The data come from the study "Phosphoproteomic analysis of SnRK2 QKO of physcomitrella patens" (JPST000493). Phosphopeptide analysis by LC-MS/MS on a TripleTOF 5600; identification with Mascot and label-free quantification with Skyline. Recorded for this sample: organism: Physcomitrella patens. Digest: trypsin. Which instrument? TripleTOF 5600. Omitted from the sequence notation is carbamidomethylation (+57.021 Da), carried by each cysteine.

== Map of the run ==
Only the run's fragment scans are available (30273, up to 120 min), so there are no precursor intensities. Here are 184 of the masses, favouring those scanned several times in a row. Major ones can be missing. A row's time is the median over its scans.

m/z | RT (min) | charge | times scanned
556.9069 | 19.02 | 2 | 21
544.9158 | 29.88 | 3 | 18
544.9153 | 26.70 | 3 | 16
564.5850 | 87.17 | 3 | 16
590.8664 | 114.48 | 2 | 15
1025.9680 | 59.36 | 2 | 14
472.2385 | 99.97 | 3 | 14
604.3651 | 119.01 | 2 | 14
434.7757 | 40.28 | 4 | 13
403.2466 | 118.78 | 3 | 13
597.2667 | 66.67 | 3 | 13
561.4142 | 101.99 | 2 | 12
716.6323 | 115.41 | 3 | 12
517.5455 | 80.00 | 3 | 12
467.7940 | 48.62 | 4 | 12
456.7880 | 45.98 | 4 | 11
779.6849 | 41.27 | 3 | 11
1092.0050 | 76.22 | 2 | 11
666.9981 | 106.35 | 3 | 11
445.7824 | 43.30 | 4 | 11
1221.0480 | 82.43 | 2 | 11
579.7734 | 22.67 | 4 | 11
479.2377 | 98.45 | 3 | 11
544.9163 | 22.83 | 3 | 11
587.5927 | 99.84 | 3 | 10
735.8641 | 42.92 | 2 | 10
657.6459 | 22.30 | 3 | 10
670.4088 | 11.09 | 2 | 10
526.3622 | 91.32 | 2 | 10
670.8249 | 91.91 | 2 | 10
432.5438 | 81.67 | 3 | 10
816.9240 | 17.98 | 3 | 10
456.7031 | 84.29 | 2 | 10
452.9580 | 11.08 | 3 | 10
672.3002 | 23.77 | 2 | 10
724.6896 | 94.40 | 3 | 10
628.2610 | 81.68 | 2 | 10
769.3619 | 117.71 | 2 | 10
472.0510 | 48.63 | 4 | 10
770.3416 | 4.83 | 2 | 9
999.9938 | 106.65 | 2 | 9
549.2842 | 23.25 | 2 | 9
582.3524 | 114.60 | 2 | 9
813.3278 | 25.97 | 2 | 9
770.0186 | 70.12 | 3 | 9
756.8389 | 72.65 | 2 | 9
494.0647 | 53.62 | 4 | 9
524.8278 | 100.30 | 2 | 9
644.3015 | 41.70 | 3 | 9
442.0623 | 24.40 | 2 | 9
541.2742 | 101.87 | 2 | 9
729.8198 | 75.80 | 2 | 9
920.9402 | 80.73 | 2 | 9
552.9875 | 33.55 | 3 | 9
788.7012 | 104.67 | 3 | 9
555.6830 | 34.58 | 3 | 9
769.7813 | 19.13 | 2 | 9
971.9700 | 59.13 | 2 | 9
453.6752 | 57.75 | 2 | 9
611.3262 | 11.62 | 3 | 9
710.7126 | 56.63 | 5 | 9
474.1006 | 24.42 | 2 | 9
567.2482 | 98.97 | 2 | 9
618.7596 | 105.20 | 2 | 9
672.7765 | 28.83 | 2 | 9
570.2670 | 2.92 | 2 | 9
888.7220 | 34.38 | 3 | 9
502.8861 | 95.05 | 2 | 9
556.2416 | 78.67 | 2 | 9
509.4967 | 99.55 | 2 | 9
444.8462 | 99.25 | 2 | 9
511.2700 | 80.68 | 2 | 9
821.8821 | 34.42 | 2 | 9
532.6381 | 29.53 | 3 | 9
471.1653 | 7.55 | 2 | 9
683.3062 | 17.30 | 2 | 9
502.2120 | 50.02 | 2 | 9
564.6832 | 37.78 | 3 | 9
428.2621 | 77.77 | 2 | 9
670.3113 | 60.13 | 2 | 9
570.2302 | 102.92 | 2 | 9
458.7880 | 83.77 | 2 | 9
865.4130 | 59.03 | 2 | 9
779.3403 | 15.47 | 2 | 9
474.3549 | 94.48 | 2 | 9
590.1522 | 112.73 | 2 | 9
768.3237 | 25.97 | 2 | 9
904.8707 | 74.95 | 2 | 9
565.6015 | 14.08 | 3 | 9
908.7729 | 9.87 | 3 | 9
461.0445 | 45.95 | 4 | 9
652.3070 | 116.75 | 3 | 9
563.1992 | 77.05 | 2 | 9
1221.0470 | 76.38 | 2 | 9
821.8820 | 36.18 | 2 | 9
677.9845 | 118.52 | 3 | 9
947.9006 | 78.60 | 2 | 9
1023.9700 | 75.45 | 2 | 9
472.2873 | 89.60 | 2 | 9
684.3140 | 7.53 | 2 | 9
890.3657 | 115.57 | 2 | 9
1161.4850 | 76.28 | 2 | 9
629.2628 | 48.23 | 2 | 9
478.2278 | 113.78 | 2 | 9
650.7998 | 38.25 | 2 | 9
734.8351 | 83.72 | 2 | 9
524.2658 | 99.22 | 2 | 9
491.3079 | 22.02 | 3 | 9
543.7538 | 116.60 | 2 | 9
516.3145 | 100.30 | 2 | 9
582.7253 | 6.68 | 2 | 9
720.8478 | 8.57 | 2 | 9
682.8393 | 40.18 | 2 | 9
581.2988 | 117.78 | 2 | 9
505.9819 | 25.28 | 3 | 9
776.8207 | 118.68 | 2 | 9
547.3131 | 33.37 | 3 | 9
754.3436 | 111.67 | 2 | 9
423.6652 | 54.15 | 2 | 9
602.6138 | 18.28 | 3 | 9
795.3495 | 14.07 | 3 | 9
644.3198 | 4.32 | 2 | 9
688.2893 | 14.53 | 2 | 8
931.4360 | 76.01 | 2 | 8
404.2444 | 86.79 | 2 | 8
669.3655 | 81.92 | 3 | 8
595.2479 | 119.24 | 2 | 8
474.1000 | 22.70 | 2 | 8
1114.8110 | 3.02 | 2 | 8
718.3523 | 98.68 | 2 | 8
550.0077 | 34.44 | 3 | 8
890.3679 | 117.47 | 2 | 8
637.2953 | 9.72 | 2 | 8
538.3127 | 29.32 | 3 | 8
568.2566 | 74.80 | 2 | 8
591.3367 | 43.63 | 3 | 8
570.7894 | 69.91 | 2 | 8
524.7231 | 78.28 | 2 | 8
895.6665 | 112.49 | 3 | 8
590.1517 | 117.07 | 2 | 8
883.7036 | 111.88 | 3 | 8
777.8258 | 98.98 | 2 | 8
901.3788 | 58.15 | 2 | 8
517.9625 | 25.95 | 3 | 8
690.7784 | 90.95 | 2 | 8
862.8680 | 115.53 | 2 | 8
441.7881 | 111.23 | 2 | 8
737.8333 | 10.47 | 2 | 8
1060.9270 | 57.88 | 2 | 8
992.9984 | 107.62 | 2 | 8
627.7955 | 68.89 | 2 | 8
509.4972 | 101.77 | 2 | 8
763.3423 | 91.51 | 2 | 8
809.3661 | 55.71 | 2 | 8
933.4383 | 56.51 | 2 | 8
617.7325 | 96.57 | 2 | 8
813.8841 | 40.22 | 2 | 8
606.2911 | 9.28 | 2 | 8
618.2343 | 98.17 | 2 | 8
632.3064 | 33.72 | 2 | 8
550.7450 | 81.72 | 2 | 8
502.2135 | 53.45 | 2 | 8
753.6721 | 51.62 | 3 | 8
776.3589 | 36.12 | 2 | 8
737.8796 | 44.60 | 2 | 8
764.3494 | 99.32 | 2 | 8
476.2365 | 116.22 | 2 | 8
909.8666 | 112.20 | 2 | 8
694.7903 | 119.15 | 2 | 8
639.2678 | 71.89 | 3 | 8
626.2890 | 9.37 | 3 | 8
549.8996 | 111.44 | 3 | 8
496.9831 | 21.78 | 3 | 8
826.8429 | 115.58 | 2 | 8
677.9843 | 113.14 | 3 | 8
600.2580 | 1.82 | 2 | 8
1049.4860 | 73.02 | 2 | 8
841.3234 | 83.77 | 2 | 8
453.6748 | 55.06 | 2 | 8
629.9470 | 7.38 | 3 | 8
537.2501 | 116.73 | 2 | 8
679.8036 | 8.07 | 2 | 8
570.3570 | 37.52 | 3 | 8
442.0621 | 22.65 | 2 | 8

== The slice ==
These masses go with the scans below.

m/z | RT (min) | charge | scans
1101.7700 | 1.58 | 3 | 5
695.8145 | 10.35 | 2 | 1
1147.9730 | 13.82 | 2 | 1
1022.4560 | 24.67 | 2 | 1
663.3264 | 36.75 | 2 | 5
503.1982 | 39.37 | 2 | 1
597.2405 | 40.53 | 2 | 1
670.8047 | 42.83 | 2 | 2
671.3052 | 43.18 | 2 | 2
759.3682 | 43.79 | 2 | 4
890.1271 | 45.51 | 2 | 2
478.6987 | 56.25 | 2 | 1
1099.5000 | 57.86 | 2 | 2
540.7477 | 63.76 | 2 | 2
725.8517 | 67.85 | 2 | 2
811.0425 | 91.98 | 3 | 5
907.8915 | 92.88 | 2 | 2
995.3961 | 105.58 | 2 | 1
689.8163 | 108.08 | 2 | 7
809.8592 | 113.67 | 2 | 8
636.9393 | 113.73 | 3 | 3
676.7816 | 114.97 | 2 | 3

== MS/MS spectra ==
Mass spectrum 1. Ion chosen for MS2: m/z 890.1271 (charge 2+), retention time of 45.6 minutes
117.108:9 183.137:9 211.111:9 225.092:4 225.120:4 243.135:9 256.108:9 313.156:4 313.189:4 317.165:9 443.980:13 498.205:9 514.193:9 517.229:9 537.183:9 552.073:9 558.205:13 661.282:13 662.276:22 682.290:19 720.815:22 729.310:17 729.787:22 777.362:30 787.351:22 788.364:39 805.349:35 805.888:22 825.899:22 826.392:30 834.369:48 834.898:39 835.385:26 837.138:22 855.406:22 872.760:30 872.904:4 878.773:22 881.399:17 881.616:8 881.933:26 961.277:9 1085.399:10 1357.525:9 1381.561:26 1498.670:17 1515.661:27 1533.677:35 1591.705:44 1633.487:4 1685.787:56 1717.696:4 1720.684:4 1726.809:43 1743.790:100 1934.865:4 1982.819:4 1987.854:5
Ions assigned: none
Call: unidentified

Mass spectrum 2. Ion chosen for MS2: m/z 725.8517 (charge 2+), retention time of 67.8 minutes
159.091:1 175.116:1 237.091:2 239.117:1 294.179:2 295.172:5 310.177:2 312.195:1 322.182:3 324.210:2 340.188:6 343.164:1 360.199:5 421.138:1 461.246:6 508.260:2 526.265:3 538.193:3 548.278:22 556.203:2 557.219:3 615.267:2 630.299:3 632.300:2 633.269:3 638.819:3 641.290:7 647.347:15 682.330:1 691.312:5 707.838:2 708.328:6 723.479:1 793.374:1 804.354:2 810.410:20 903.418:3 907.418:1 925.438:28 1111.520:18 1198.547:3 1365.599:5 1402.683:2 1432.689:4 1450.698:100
Ions assigned: none
Call: none found

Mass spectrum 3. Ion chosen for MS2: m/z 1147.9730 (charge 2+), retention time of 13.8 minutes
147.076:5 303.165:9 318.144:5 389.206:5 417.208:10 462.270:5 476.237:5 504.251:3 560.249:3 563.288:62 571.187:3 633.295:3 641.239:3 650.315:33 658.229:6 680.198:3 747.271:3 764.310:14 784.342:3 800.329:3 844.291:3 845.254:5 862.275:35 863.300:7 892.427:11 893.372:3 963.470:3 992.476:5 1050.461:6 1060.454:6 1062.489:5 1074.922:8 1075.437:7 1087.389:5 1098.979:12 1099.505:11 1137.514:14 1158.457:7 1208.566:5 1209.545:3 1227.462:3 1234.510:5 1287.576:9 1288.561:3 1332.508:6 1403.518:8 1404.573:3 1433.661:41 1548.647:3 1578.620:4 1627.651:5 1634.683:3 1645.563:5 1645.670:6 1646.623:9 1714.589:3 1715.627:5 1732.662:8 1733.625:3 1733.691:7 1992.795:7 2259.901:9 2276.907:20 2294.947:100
Ions assigned: 147.076 = y1+ | 303.165 = y3+ | 318.144 = int. PYG | 560.249 = b5-H3PO4+ | 563.288 = y5+ | 571.187 = b4+ | 633.295 = y6-NH3+ | 650.315 = y6+ | 658.229 = b5+ | 764.310 = b7-H3PO4+ | 845.254 = b7-NH3+ | 862.275 = b7+ | 892.427 = y8+ | 963.470 = y9+ | 1060.454 = b10-H3PO4+ | 1087.389 = b9+ | 1098.979 = parent-H3PO4++ | 1137.514 = y11+ | 1208.566 = y12+ | 1227.462 = b11-H2O+ | 1234.510 = b12-H3PO4+ | 1332.508 = b12+ | 1403.518 = b13+ | 1433.661 = y14+ | 1627.651 = b15-H2O+ | 1634.683 = b16-H3PO4+ | 1715.627 = b16-NH3+ | 1732.662 = b16+ | 1992.795 = b18+ | 2294.947 = parent+
Call: QQS[Phospho]FSGM[Oxidation]PQASSANQSPYGVQ
ID confidence: leaning, 75%
Other candidates: QQSFS[Phospho]GM[Oxidation]PQASSANQSPYGVQ, doubtful, 25%
Positional isomers that this scan does not fully resolve.

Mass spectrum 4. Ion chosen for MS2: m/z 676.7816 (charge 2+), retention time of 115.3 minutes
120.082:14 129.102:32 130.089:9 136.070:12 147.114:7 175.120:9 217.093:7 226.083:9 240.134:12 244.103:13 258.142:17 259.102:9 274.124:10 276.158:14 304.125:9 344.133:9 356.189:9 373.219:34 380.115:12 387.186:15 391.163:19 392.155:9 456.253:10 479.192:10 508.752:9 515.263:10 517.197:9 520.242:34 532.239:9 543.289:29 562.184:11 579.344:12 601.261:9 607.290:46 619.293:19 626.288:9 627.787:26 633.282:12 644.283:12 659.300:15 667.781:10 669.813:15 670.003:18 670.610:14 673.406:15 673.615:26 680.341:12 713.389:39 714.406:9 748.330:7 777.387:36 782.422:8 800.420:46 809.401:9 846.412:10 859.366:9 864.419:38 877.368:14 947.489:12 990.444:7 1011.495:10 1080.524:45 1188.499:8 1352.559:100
Ions assigned: 120.082 = imm(F) | 175.120 = y1+ | 356.189 = y3-NH3+ | 373.219 = y3+ | 391.163 = b4-H3PO4+ | 456.253 = y4-CH4SO+ | 543.289 = y5-CH4SO+ | 607.290 = y5+ | 627.787 = parent-H3PO4++ | 667.781 = parent-H2O++ | 713.389 = y7-CH4SO+ | 777.387 = y7+ | 846.412 = y8-H2O+ | 864.419 = y8+ | 947.489 = y9-CH4SO+ | 1011.495 = y9+ | 1080.524 = y10-H3PO4+ | 1352.559 = parent+
Call: SSS[Phospho]FSGLSM[Oxidation]PTR
ID confidence: tentative, 45%
Other candidates: SS[Phospho]SFSGLSM[Oxidation]PTR, doubtful, 30%; S[Phospho]SSFSGLSM[Oxidation]PTR, doubtful, 25%
Positional isomers that this scan does not fully resolve.

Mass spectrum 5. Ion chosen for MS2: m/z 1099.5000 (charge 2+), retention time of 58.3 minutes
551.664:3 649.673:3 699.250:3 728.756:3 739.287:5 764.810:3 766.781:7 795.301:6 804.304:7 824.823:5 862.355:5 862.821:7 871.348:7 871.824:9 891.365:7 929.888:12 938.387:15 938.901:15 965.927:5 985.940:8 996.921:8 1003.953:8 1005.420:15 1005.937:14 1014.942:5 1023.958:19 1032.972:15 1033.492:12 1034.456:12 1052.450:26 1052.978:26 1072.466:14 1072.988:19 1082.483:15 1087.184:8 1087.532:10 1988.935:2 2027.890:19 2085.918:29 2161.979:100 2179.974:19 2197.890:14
Ions assigned: none
Call: unknown

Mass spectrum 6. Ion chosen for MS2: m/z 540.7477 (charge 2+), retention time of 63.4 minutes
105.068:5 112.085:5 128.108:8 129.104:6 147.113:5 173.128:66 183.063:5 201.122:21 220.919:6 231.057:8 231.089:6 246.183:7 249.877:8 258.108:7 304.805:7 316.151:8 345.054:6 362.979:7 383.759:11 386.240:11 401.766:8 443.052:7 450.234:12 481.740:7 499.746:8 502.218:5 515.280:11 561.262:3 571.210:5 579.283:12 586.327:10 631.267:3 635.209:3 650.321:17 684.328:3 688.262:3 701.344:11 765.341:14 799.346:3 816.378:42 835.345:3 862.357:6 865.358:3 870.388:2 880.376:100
Ions assigned: 129.104 = y1-H2O+ | 147.113 = y1+ | 173.128 = a2+ | 201.122 = b2+ | 246.183 = y2+ | 258.108 = int. AEG | 316.151 = b3+ | 386.240 = y4-CH4SO+ | 450.234 = y4+ | 502.218 = b5+ | 561.262 = y5-H2O+ | 579.283 = y5+ | 631.267 = b6+ | 650.321 = y6+ | 765.341 = y7+ | 816.378 = y8-CH4SO+ | 862.357 = y8-H2O+ | 870.388 = b9-CH4SO+ | 880.376 = y8+
Call: SIDDAEGM[Oxidation]VK
ID confidence: confident, 99%

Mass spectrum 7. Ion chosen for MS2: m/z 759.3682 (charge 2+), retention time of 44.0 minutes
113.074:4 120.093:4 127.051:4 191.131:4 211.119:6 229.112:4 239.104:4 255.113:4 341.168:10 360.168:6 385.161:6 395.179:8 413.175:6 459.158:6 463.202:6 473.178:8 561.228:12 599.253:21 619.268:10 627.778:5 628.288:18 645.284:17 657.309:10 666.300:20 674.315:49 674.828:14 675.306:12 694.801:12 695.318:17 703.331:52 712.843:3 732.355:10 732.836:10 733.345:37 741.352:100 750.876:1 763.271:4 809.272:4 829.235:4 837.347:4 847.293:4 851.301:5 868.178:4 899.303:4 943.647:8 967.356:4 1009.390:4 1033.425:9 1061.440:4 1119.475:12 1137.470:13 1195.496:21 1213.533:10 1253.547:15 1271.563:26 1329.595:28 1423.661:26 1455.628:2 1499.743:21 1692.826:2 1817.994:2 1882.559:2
Ions assigned: none
Call: unassigned

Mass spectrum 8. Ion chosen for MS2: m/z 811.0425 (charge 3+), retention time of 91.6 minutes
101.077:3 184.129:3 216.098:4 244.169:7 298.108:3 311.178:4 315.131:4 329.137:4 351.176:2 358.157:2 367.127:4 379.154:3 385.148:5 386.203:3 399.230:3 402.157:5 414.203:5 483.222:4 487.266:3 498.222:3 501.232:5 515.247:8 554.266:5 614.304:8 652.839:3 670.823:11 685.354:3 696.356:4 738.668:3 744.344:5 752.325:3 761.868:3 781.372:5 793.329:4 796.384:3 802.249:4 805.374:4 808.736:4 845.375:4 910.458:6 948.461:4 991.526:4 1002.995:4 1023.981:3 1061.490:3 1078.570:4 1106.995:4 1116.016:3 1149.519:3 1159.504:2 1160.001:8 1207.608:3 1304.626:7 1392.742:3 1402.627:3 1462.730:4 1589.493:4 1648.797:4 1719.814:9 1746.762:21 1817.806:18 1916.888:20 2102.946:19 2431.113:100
Ions assigned: 216.098 = int. SQ | 244.169 = y2+ | 315.131 = int. QGE | 386.203 = b4+ | 498.222 = b5-NH3+ | 515.247 = b5+ | 614.304 = b6+ | 652.839 = y12-H3PO4++ | 685.354 = b7+ | 696.356 = y13-H3PO4++ | 781.372 = b16-NH3++ | 796.384 = y15-H3PO4++ | 805.374 = parent-NH3+++ | 845.375 = y15++ | 991.526 = y9-H3PO4+ | 1002.995 = y20-H3PO4++ | 1078.570 = y10-H3PO4+ | 1106.995 = y21-H2O++ | 1116.016 = y21++ | 1159.504 = y22++ | 1207.608 = y11-H3PO4+ | 1402.627 = y12+ | 1462.730 = y14-H3PO4+ | 1648.797 = y16-H3PO4+ | 1719.814 = y17-H3PO4+ | 1746.762 = y16+ | 1817.806 = y17+ | 1916.888 = y18+ | 2102.946 = y20+ | 2431.113 = parent+
Call: ISQGEVAGEASPESHVENKAS[Phospho]PK
ID confidence: fairly confident, 95%

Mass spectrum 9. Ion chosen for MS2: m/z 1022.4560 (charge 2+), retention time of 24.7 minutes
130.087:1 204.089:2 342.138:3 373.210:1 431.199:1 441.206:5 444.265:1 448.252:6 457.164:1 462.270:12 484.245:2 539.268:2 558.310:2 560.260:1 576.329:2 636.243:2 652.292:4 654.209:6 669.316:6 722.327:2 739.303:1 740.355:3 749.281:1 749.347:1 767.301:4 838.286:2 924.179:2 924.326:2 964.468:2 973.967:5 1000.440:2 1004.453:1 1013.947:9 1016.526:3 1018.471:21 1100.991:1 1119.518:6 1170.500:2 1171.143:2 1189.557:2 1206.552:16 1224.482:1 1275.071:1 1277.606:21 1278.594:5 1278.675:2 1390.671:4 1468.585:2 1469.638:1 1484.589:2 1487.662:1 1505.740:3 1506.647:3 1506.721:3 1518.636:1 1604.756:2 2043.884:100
Ions assigned: 130.087 = y1-NH3+ | 342.138 = b4-H3PO4+ | 441.206 = b5-H3PO4+ | 448.252 = y4+ | 560.260 = y10++ | 654.209 = b6+ | 669.316 = b7-H3PO4+ | 740.355 = b8-H3PO4+ | 749.281 = b7-H2O+ | 767.301 = b7+ | 1013.947 = parent-NH3++ | 1018.471 = y9+ | 1119.518 = y10+ | 1189.557 = y11-NH3+ | 1206.552 = y11+ | 1224.482 = b12+ | 1277.606 = y12+ | 1390.671 = y13+ | 1468.585 = b14+ | 1487.662 = y14-H2O+ | 1505.740 = y14+ | 1604.756 = y15+ | 2043.884 = parent+
Call: S[Phospho]NSAVDIASTPTEDQPGFK
ID confidence: tentative, 55%
Other candidates: SNS[Phospho]AVDIASTPTEDQPGFK, doubtful, 30%
Positional isomers that this scan does not fully resolve.

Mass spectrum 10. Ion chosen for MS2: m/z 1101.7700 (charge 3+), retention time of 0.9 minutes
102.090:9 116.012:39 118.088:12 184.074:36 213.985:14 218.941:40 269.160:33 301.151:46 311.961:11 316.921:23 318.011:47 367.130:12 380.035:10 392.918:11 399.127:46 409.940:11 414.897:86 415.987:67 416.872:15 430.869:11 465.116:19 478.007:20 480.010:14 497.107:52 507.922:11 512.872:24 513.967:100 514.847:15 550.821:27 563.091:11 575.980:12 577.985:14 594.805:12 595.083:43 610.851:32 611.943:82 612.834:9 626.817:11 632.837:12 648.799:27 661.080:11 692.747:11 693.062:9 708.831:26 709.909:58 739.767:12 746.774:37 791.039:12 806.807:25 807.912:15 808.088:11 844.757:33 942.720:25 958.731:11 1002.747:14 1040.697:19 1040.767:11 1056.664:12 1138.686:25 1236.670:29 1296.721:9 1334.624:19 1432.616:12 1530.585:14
Ions assigned: none
Call: unknown

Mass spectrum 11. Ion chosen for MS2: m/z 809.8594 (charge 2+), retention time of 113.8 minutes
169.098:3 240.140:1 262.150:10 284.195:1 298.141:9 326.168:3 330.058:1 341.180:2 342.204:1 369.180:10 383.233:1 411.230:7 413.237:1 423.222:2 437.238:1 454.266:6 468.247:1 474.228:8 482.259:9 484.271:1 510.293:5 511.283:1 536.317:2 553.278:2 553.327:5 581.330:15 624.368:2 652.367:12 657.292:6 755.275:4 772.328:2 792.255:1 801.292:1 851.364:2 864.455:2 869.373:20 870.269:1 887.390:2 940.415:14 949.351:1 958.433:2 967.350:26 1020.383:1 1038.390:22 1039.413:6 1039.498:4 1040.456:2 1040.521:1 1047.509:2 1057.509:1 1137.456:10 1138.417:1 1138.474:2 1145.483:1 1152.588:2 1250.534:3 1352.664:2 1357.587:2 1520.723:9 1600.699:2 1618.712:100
Ions assigned: 169.098 = b2+ | 262.150 = y2+ | 284.195 = int. LVA | 298.141 = int. PAE | 341.180 = a4+ | 342.204 = int. ELV | 369.180 = b4+ | 413.237 = int. AELV | 454.266 = a5+ | 474.228 = y4+ | 482.259 = b5+ | 510.293 = int. PAELV | 581.330 = b6+ | 624.368 = a7+ | 652.367 = b7+ | 657.292 = y7-H3PO4+ | 755.275 = y7+ | 772.328 = y8-H3PO4+ | 864.455 = b9+ | 869.373 = y9-H3PO4+ | 940.415 = y10-H3PO4+ | 949.351 = y9-H2O+ | 967.350 = y9+ | 1020.383 = y10-H2O+ | 1038.390 = y10+ | 1039.498 = y11-H3PO4+ | 1047.509 = b12-H3PO4+ | 1137.456 = y11+ | 1145.483 = b12+ | 1250.534 = y12+ | 1352.664 = y14-H3PO4+ | 1357.587 = b14+ | 1618.712 = parent+
Call: APAELVAPDGGS[Phospho]PDSR
ID confidence: confident, 99%

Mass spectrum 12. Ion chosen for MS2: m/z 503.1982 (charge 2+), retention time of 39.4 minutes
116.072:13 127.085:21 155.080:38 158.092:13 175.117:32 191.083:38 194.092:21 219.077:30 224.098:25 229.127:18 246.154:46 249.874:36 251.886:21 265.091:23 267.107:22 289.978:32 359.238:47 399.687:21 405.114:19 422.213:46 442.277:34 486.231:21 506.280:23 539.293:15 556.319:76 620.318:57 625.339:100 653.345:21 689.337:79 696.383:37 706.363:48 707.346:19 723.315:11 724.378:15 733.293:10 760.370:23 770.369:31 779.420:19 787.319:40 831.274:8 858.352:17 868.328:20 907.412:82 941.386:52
Ions assigned: 155.080 = b2-CH4SO+ | 158.092 = y1-NH3+ | 175.117 = y1+ | 191.083 = a2+ | 219.077 = b2+ | 229.127 = y2-NH3+ | 246.154 = y2+ | 359.238 = y3+ | 442.277 = y4-CH4SO+ | 506.280 = y4+ | 556.319 = y5-CH4SO+ | 620.318 = y5+ | 689.337 = y6-H3PO4+ | 723.315 = y6-CH4SO+ | 733.293 = b7-H3PO4+ | 760.370 = y7-H3PO4+ | 787.319 = y6+ | 831.274 = b7+ | 858.352 = y7+
Call: M[Oxidation]AS[Phospho]NM[Oxidation]LAR
ID confidence: confident, 99%

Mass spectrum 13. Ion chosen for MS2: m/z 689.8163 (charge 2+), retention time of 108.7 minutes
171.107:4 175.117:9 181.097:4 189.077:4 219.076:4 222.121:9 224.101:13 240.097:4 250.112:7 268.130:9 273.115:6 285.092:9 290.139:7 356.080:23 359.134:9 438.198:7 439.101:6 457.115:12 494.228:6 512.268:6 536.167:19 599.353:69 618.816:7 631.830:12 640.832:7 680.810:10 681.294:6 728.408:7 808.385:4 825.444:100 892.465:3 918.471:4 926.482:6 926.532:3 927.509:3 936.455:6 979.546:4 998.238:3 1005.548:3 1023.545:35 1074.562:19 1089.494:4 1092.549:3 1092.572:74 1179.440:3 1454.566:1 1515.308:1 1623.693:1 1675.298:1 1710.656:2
Ions assigned: 175.117 = y1+ | 273.115 = y2-NH3+ | 356.080 = b3+ | 512.268 = y9++ | 536.167 = b5-H2O+ | 599.353 = y5+ | 640.832 = parent-H3PO4++ | 680.810 = parent-H2O++ | 681.294 = parent-NH3++ | 728.408 = y6+ | 825.444 = y7+ | 926.482 = y8+ | 1005.548 = y9-H2O+ | 1023.545 = y9+ | 1089.494 = b10+ | 1092.572 = y10-H3PO4+
Call: STS[Phospho]PTPEPLVDR
ID confidence: leaning, 70%
Other candidates: S[Phospho]TSPTPEPLVDR, doubtful, 15%; ST[Phospho]SPTPEPLVDR, doubtful, 10%
Positional isomers that this scan does not fully resolve.

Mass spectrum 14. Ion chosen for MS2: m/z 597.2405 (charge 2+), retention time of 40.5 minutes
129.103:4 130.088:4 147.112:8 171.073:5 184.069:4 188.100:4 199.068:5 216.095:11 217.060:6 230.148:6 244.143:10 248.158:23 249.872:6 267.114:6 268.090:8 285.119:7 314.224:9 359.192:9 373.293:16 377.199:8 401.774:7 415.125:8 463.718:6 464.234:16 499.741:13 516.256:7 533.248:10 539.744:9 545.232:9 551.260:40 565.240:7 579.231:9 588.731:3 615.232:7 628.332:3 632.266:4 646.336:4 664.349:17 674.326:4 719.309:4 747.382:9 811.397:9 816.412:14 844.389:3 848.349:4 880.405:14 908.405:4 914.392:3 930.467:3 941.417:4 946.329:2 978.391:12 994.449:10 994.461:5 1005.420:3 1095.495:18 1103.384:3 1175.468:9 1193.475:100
Ions assigned: 129.103 = y1-H2O+ | 130.088 = y1-NH3+ | 147.112 = y1+ | 188.100 = a2+ | 199.068 = b2-NH3+ | 216.095 = b2+ | 230.148 = y2-H2O+ | 248.158 = y2+ | 285.119 = b3-H3PO4+ | 359.192 = y3-H2O+ | 377.199 = y3+ | 464.234 = y4+ | 533.248 = y5-H2O+ | 545.232 = b5-H3PO4+ | 551.260 = y5+ | 565.240 = parent-CH4SO++ | 588.731 = parent-NH3++ | 632.266 = b6-H3PO4+ | 646.336 = y6-H2O+ | 664.349 = y6+ | 719.309 = b7-H3PO4+ | 747.382 = y7-CH4SO+ | 811.397 = y7+ | 848.349 = b8-H3PO4+ | 880.405 = y8-H3PO4+ | 946.329 = b8+ | 978.391 = y8+ | 994.449 = y9-H3PO4+ | 1193.475 = parent+
Call: TNS[Phospho]M[Oxidation]LSSETK
ID confidence: confident, 99%

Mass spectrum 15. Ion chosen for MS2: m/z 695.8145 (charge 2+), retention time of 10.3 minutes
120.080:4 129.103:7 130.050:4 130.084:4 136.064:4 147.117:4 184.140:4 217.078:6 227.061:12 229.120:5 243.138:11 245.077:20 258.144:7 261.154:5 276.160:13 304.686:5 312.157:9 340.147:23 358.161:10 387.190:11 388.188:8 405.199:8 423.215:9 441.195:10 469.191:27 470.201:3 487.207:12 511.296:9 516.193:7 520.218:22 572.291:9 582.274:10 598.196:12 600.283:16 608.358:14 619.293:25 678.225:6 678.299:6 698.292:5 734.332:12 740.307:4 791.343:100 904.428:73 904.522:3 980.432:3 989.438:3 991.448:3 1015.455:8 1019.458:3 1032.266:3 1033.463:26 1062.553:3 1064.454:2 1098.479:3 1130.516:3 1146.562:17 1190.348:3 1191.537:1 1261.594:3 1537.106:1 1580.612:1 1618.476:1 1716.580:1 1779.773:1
Ions assigned: 129.103 = y1-H2O+ | 130.084 = y1-NH3+ | 217.078 = a2+ | 229.120 = int. DL | 245.077 = b2+ | 258.144 = y2-H2O+ | 276.160 = y2+ | 340.147 = b3-H2O+ | 358.161 = b3+ | 387.190 = y3-H2O+ | 405.199 = y3+ | 469.191 = b4-H2O+ | 487.207 = b4+ | 520.218 = y4+ | 572.291 = a5+ | 582.274 = b5-H2O+ | 600.283 = b5+ | 619.293 = y5+ | 734.332 = y6+ | 791.343 = y7+ | 904.428 = y8+ | 1015.455 = y9-H2O+ | 1033.463 = y9+ | 1146.562 = y10+ | 1261.594 = y11+
Call: EDLELGDVDEEK
ID confidence: confident, 99%

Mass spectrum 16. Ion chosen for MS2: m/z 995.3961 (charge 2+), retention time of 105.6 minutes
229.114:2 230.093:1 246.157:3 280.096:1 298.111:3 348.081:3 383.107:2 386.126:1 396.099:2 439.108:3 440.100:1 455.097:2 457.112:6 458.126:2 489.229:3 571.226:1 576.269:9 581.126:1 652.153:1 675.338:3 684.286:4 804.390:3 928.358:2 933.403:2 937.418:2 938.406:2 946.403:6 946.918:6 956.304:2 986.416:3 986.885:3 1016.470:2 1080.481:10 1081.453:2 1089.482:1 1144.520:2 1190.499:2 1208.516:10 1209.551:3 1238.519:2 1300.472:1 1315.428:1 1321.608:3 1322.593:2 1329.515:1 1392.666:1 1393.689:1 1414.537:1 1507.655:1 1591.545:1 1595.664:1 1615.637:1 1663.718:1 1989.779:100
Ions assigned: 246.157 = y2+ | 298.111 = b3-H3PO4+ | 396.099 = b3+ | 576.269 = y5+ | 581.126 = b5-NH3+ | 652.153 = b6-NH3+ | 675.338 = y6+ | 684.286 = b7-H3PO4+ | 804.390 = y7+ | 946.403 = parent-H3PO4++ | 986.885 = parent-NH3++ | 1016.470 = y9-CH4SO+ | 1080.481 = y9+ | 1144.520 = y10-CH4SO+ | 1190.499 = y10-H2O+ | 1208.516 = y10+ | 1315.428 = b11+ | 1321.608 = y11+ | 1392.666 = y12+ | 1414.537 = b12+ | 1507.655 = y13+ | 1663.718 = y15-H3PO4+
Call: NNS[Phospho]SDALQM[Oxidation]EEVSNEAR
ID confidence: leaning, 80%
Other candidates: NNSS[Phospho]DALQM[Oxidation]EEVSNEAR, doubtful, 15%
Positional isomers that this scan does not fully resolve.

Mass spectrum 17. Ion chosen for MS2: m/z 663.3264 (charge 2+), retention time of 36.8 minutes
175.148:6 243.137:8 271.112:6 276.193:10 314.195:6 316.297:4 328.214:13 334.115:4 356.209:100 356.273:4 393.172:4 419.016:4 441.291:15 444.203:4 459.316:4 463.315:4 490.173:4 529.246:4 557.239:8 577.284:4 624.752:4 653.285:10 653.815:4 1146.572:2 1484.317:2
Ions assigned: none
Call: no peptide assigned

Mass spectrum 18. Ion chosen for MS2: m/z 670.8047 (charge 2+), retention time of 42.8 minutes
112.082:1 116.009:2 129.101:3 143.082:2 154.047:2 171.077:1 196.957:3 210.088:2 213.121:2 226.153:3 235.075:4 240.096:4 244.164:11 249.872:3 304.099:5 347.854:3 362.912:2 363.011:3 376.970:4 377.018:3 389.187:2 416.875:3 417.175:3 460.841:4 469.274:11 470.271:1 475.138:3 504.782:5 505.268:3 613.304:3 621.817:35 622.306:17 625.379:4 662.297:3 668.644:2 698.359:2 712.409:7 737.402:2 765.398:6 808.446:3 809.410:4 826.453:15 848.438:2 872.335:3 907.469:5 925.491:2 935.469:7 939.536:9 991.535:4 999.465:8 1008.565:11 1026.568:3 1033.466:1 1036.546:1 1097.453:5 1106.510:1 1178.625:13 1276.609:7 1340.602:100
Ions assigned: 129.101 = y1-H2O+ | 171.077 = b2-CH4SO+ | 226.153 = y2-H2O+ | 235.075 = b2+ | 244.164 = y2+ | 304.099 = b3-H3PO4+ | 417.175 = b4-H3PO4+ | 469.274 = y4+ | 470.271 = y8++ | 504.782 = y9-H3PO4++ | 621.817 = parent-H3PO4++ | 625.379 = y5+ | 662.297 = parent-NH3++ | 712.409 = y6+ | 808.446 = y7-H2O+ | 826.453 = y7+ | 872.335 = b7+ | 939.536 = y8+ | 999.465 = b9-H3PO4+ | 1008.565 = y9-H3PO4+ | 1097.453 = b9+ | 1340.602 = parent+
Call: SM[Oxidation]S[Phospho]LNSRPQPK
ID confidence: confident, 98%

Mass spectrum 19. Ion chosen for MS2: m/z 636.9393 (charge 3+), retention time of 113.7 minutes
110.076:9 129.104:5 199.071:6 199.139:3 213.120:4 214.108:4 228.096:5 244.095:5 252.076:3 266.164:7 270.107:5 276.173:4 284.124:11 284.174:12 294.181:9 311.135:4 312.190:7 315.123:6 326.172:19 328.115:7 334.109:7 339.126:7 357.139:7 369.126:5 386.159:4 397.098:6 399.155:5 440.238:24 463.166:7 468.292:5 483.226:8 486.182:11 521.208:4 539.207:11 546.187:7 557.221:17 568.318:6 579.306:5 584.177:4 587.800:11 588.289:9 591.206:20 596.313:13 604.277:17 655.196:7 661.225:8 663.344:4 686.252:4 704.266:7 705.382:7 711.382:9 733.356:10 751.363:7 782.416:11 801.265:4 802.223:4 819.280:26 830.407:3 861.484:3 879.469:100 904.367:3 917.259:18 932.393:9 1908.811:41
Ions assigned: 129.104 = y1-H2O+ | 228.096 = b3-H3PO4+ | 244.095 = int. DQ | 284.124 = int. PAD | 284.174 = y2+ | 326.172 = int. DIP | 334.109 = int. AM[Oxidation]D | 357.139 = b4-H3PO4+ | 440.238 = y8++ | 468.292 = y4+ | 486.182 = b5-H3PO4+ | 557.221 = b6-H3PO4+ | 604.277 = parent-H3PO4+++ | 655.196 = b6+ | 711.382 = y6+ | 782.416 = y7+ | 802.223 = b7+ | 819.280 = b8-H3PO4+ | 879.469 = y8+ | 917.259 = b8+ | 1908.811 = parent+
Call: T[Phospho]GSEEAM[Oxidation]DIPADQALHK
ID confidence: tentative, 50%
Other candidates: TGS[Phospho]EEAM[Oxidation]DIPADQALHK, tentative, 50%
Positional isomers that this scan does not fully resolve.

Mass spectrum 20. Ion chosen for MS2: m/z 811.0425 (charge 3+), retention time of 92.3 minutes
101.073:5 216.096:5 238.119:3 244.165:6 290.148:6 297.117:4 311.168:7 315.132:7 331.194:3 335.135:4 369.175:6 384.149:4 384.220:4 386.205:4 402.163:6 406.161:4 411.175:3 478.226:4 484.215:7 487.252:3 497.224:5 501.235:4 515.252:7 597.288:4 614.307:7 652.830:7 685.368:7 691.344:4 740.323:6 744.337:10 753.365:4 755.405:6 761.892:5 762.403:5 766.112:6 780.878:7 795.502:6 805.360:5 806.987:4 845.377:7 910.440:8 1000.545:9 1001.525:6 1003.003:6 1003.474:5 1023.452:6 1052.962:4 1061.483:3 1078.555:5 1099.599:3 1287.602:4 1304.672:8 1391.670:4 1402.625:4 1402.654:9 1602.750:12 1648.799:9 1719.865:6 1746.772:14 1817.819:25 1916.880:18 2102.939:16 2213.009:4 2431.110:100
Same precursor as scan 8. Recurring here: scan 8's b6+, y2+, y12+, y15++, y16+, y17+, y18+ and y20+.
Ions assigned: 244.165 = y2+ | 297.117 = int. QGE-H2O | 311.168 = b3-H2O+ | 315.132 = int. QGE | 369.175 = b4-NH3+ | 384.220 = y4-H3PO4+ | 386.205 = b4+ | 402.163 = int. SQGE | 487.252 = a5+ | 515.252 = b5+ | 597.288 = b6-NH3+ | 614.307 = b6+ | 652.830 = y12-H3PO4++ | 744.337 = y21+++ | 755.405 = y7-H3PO4+ | 780.878 = b16-H2O++ | 805.360 = parent-NH3+++ | 845.377 = y15++ | 1003.003 = y20-H3PO4++ | 1023.452 = y19++ | 1078.555 = y10-H3PO4+ | 1304.672 = y12-H3PO4+ | 1391.670 = y13-H3PO4+ | 1402.625 = y12+ | 1648.799 = y16-H3PO4+ | 1746.772 = y16+ | 1817.819 = y17+ | 1916.880 = y18+ | 2102.939 = y20+ | 2213.009 = y21-H2O+ | 2431.110 = parent+
Call: ISQGEVAGEASPESHVENKAS[Phospho]PK
ID confidence: fairly confident, 85%
Other candidates: ISQGEVAGEASPES[Phospho]HVENKASPK, doubtful, 10%
Positional isomers that this scan does not fully resolve.

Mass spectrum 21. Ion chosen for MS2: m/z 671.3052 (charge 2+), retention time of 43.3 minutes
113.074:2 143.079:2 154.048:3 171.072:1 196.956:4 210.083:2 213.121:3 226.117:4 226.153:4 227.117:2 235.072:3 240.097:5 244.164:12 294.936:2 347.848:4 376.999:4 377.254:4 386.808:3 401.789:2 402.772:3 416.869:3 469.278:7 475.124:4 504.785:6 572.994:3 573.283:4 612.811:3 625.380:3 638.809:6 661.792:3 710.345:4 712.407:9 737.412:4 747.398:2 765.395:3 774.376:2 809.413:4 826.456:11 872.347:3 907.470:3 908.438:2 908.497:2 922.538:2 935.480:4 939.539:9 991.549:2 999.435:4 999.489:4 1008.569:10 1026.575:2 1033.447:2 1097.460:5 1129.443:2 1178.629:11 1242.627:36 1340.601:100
Ions assigned: 235.072 = b2+ | 244.164 = y2+ | 469.278 = y4+ | 504.785 = y9-H3PO4++ | 625.380 = y5+ | 638.809 = parent-CH4SO++ | 661.792 = parent-H2O++ | 712.407 = y6+ | 809.413 = y7-NH3+ | 826.456 = y7+ | 872.347 = b7+ | 939.539 = y8+ | 1008.569 = y9-H3PO4+ | 1033.447 = b9-CH4SO+ | 1097.460 = b9+ | 1340.601 = parent+
Call: SM[Oxidation]S[Phospho]LNSRPQPK selected as M+1
ID confidence: leaning, 65%
Other candidates: S[Phospho]M[Oxidation]SLNSRPQPK selected as M+1, doubtful, 25%
Positional isomers that this scan does not fully resolve.

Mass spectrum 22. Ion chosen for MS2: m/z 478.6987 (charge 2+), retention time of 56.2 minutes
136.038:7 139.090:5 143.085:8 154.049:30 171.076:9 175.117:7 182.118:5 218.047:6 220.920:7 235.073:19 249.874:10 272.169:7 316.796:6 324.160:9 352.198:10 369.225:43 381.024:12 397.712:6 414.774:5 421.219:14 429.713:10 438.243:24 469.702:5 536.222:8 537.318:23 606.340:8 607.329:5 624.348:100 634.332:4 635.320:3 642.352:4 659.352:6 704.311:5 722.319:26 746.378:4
Ions assigned: 171.076 = b2-CH4SO+ | 175.117 = y1+ | 235.073 = b2+ | 272.169 = y2+ | 352.198 = y3-NH3+ | 369.225 = y3+ | 429.713 = parent-H3PO4++ | 438.243 = y4-H3PO4+ | 469.702 = parent-H2O++ | 536.222 = y4+ | 537.318 = y5-H3PO4+ | 624.348 = y6-H3PO4+ | 704.311 = y6-H2O+ | 722.319 = y6+
Call: SM[Oxidation]SVS[Phospho]PPR
ID confidence: confident, 99%

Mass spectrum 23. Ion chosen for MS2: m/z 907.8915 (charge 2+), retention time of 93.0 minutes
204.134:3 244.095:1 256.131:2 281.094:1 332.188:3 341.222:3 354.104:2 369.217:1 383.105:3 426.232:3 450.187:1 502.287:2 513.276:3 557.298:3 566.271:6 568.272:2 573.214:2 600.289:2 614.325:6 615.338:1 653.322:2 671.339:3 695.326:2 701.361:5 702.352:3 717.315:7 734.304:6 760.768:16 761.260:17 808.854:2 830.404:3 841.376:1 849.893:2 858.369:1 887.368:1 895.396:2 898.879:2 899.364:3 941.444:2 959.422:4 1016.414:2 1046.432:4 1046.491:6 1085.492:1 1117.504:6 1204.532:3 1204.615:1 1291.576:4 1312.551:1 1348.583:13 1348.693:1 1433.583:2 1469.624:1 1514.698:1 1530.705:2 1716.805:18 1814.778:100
Ions assigned: 204.134 = y2+ | 256.131 = b3-H3PO4+ | 332.188 = y3+ | 354.104 = b3+ | 369.217 = b4-H3PO4+ | 426.232 = b5-H3PO4+ | 513.276 = b6-H3PO4+ | 557.298 = y5+ | 600.289 = b7-H3PO4+ | 614.325 = y6+ | 671.339 = b8-H3PO4+ | 701.361 = y7+ | 830.404 = y8+ | 898.879 = parent-H2O++ | 899.364 = parent-NH3++ | 941.444 = y9-H2O+ | 1046.491 = y10+ | 1117.504 = y11+ | 1204.532 = y12+ | 1291.576 = y13+ | 1348.583 = y14+ | 1530.705 = y16-H2O+ | 1814.778 = parent+
Call: S[Phospho]VSLGSSASEESGPQQGK
ID confidence: tentative, 50%
Other candidates: SVS[Phospho]LGSSASEESGPQQGK, tentative, 45%
Positional isomers that this scan does not fully resolve.

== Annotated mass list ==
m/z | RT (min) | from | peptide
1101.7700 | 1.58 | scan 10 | not assigned
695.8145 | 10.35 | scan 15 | EDLELGDVDEEK
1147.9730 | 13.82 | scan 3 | QQS[Phospho]FSGM[Oxidation]PQASSANQSPYGVQ (site uncertain)
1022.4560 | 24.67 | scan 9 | S[Phospho]NSAVDIASTPTEDQPGFK (site uncertain)
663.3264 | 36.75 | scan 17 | not assigned
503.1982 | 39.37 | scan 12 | M[Oxidation]AS[Phospho]NM[Oxidation]LAR
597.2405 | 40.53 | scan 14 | TNS[Phospho]M[Oxidation]LSSETK
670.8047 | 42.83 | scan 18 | SM[Oxidation]S[Phospho]LNSRPQPK
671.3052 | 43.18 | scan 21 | SM[Oxidation]S[Phospho]LNSRPQPK selected as M+1 (site uncertain)
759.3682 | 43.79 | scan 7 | not assigned
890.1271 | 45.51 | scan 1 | not assigned
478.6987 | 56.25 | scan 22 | SM[Oxidation]SVS[Phospho]PPR
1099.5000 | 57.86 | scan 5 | not assigned
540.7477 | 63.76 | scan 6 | SIDDAEGM[Oxidation]VK
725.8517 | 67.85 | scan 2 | not assigned
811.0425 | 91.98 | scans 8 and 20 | ISQGEVAGEASPESHVENKAS[Phospho]PK
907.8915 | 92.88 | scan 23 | S[Phospho]VSLGSSASEESGPQQGK (site uncertain)
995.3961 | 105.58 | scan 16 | NNS[Phospho]SDALQM[Oxidation]EEVSNEAR (site uncertain)
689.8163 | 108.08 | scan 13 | STS[Phospho]PTPEPLVDR (site uncertain)
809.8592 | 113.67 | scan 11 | APAELVAPDGGS[Phospho]PDSR
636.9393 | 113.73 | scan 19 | T[Phospho]GSEEAM[Oxidation]DIPADQALHK (site uncertain)
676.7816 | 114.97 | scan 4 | SSS[Phospho]FSGLSM[Oxidation]PTR (site uncertain)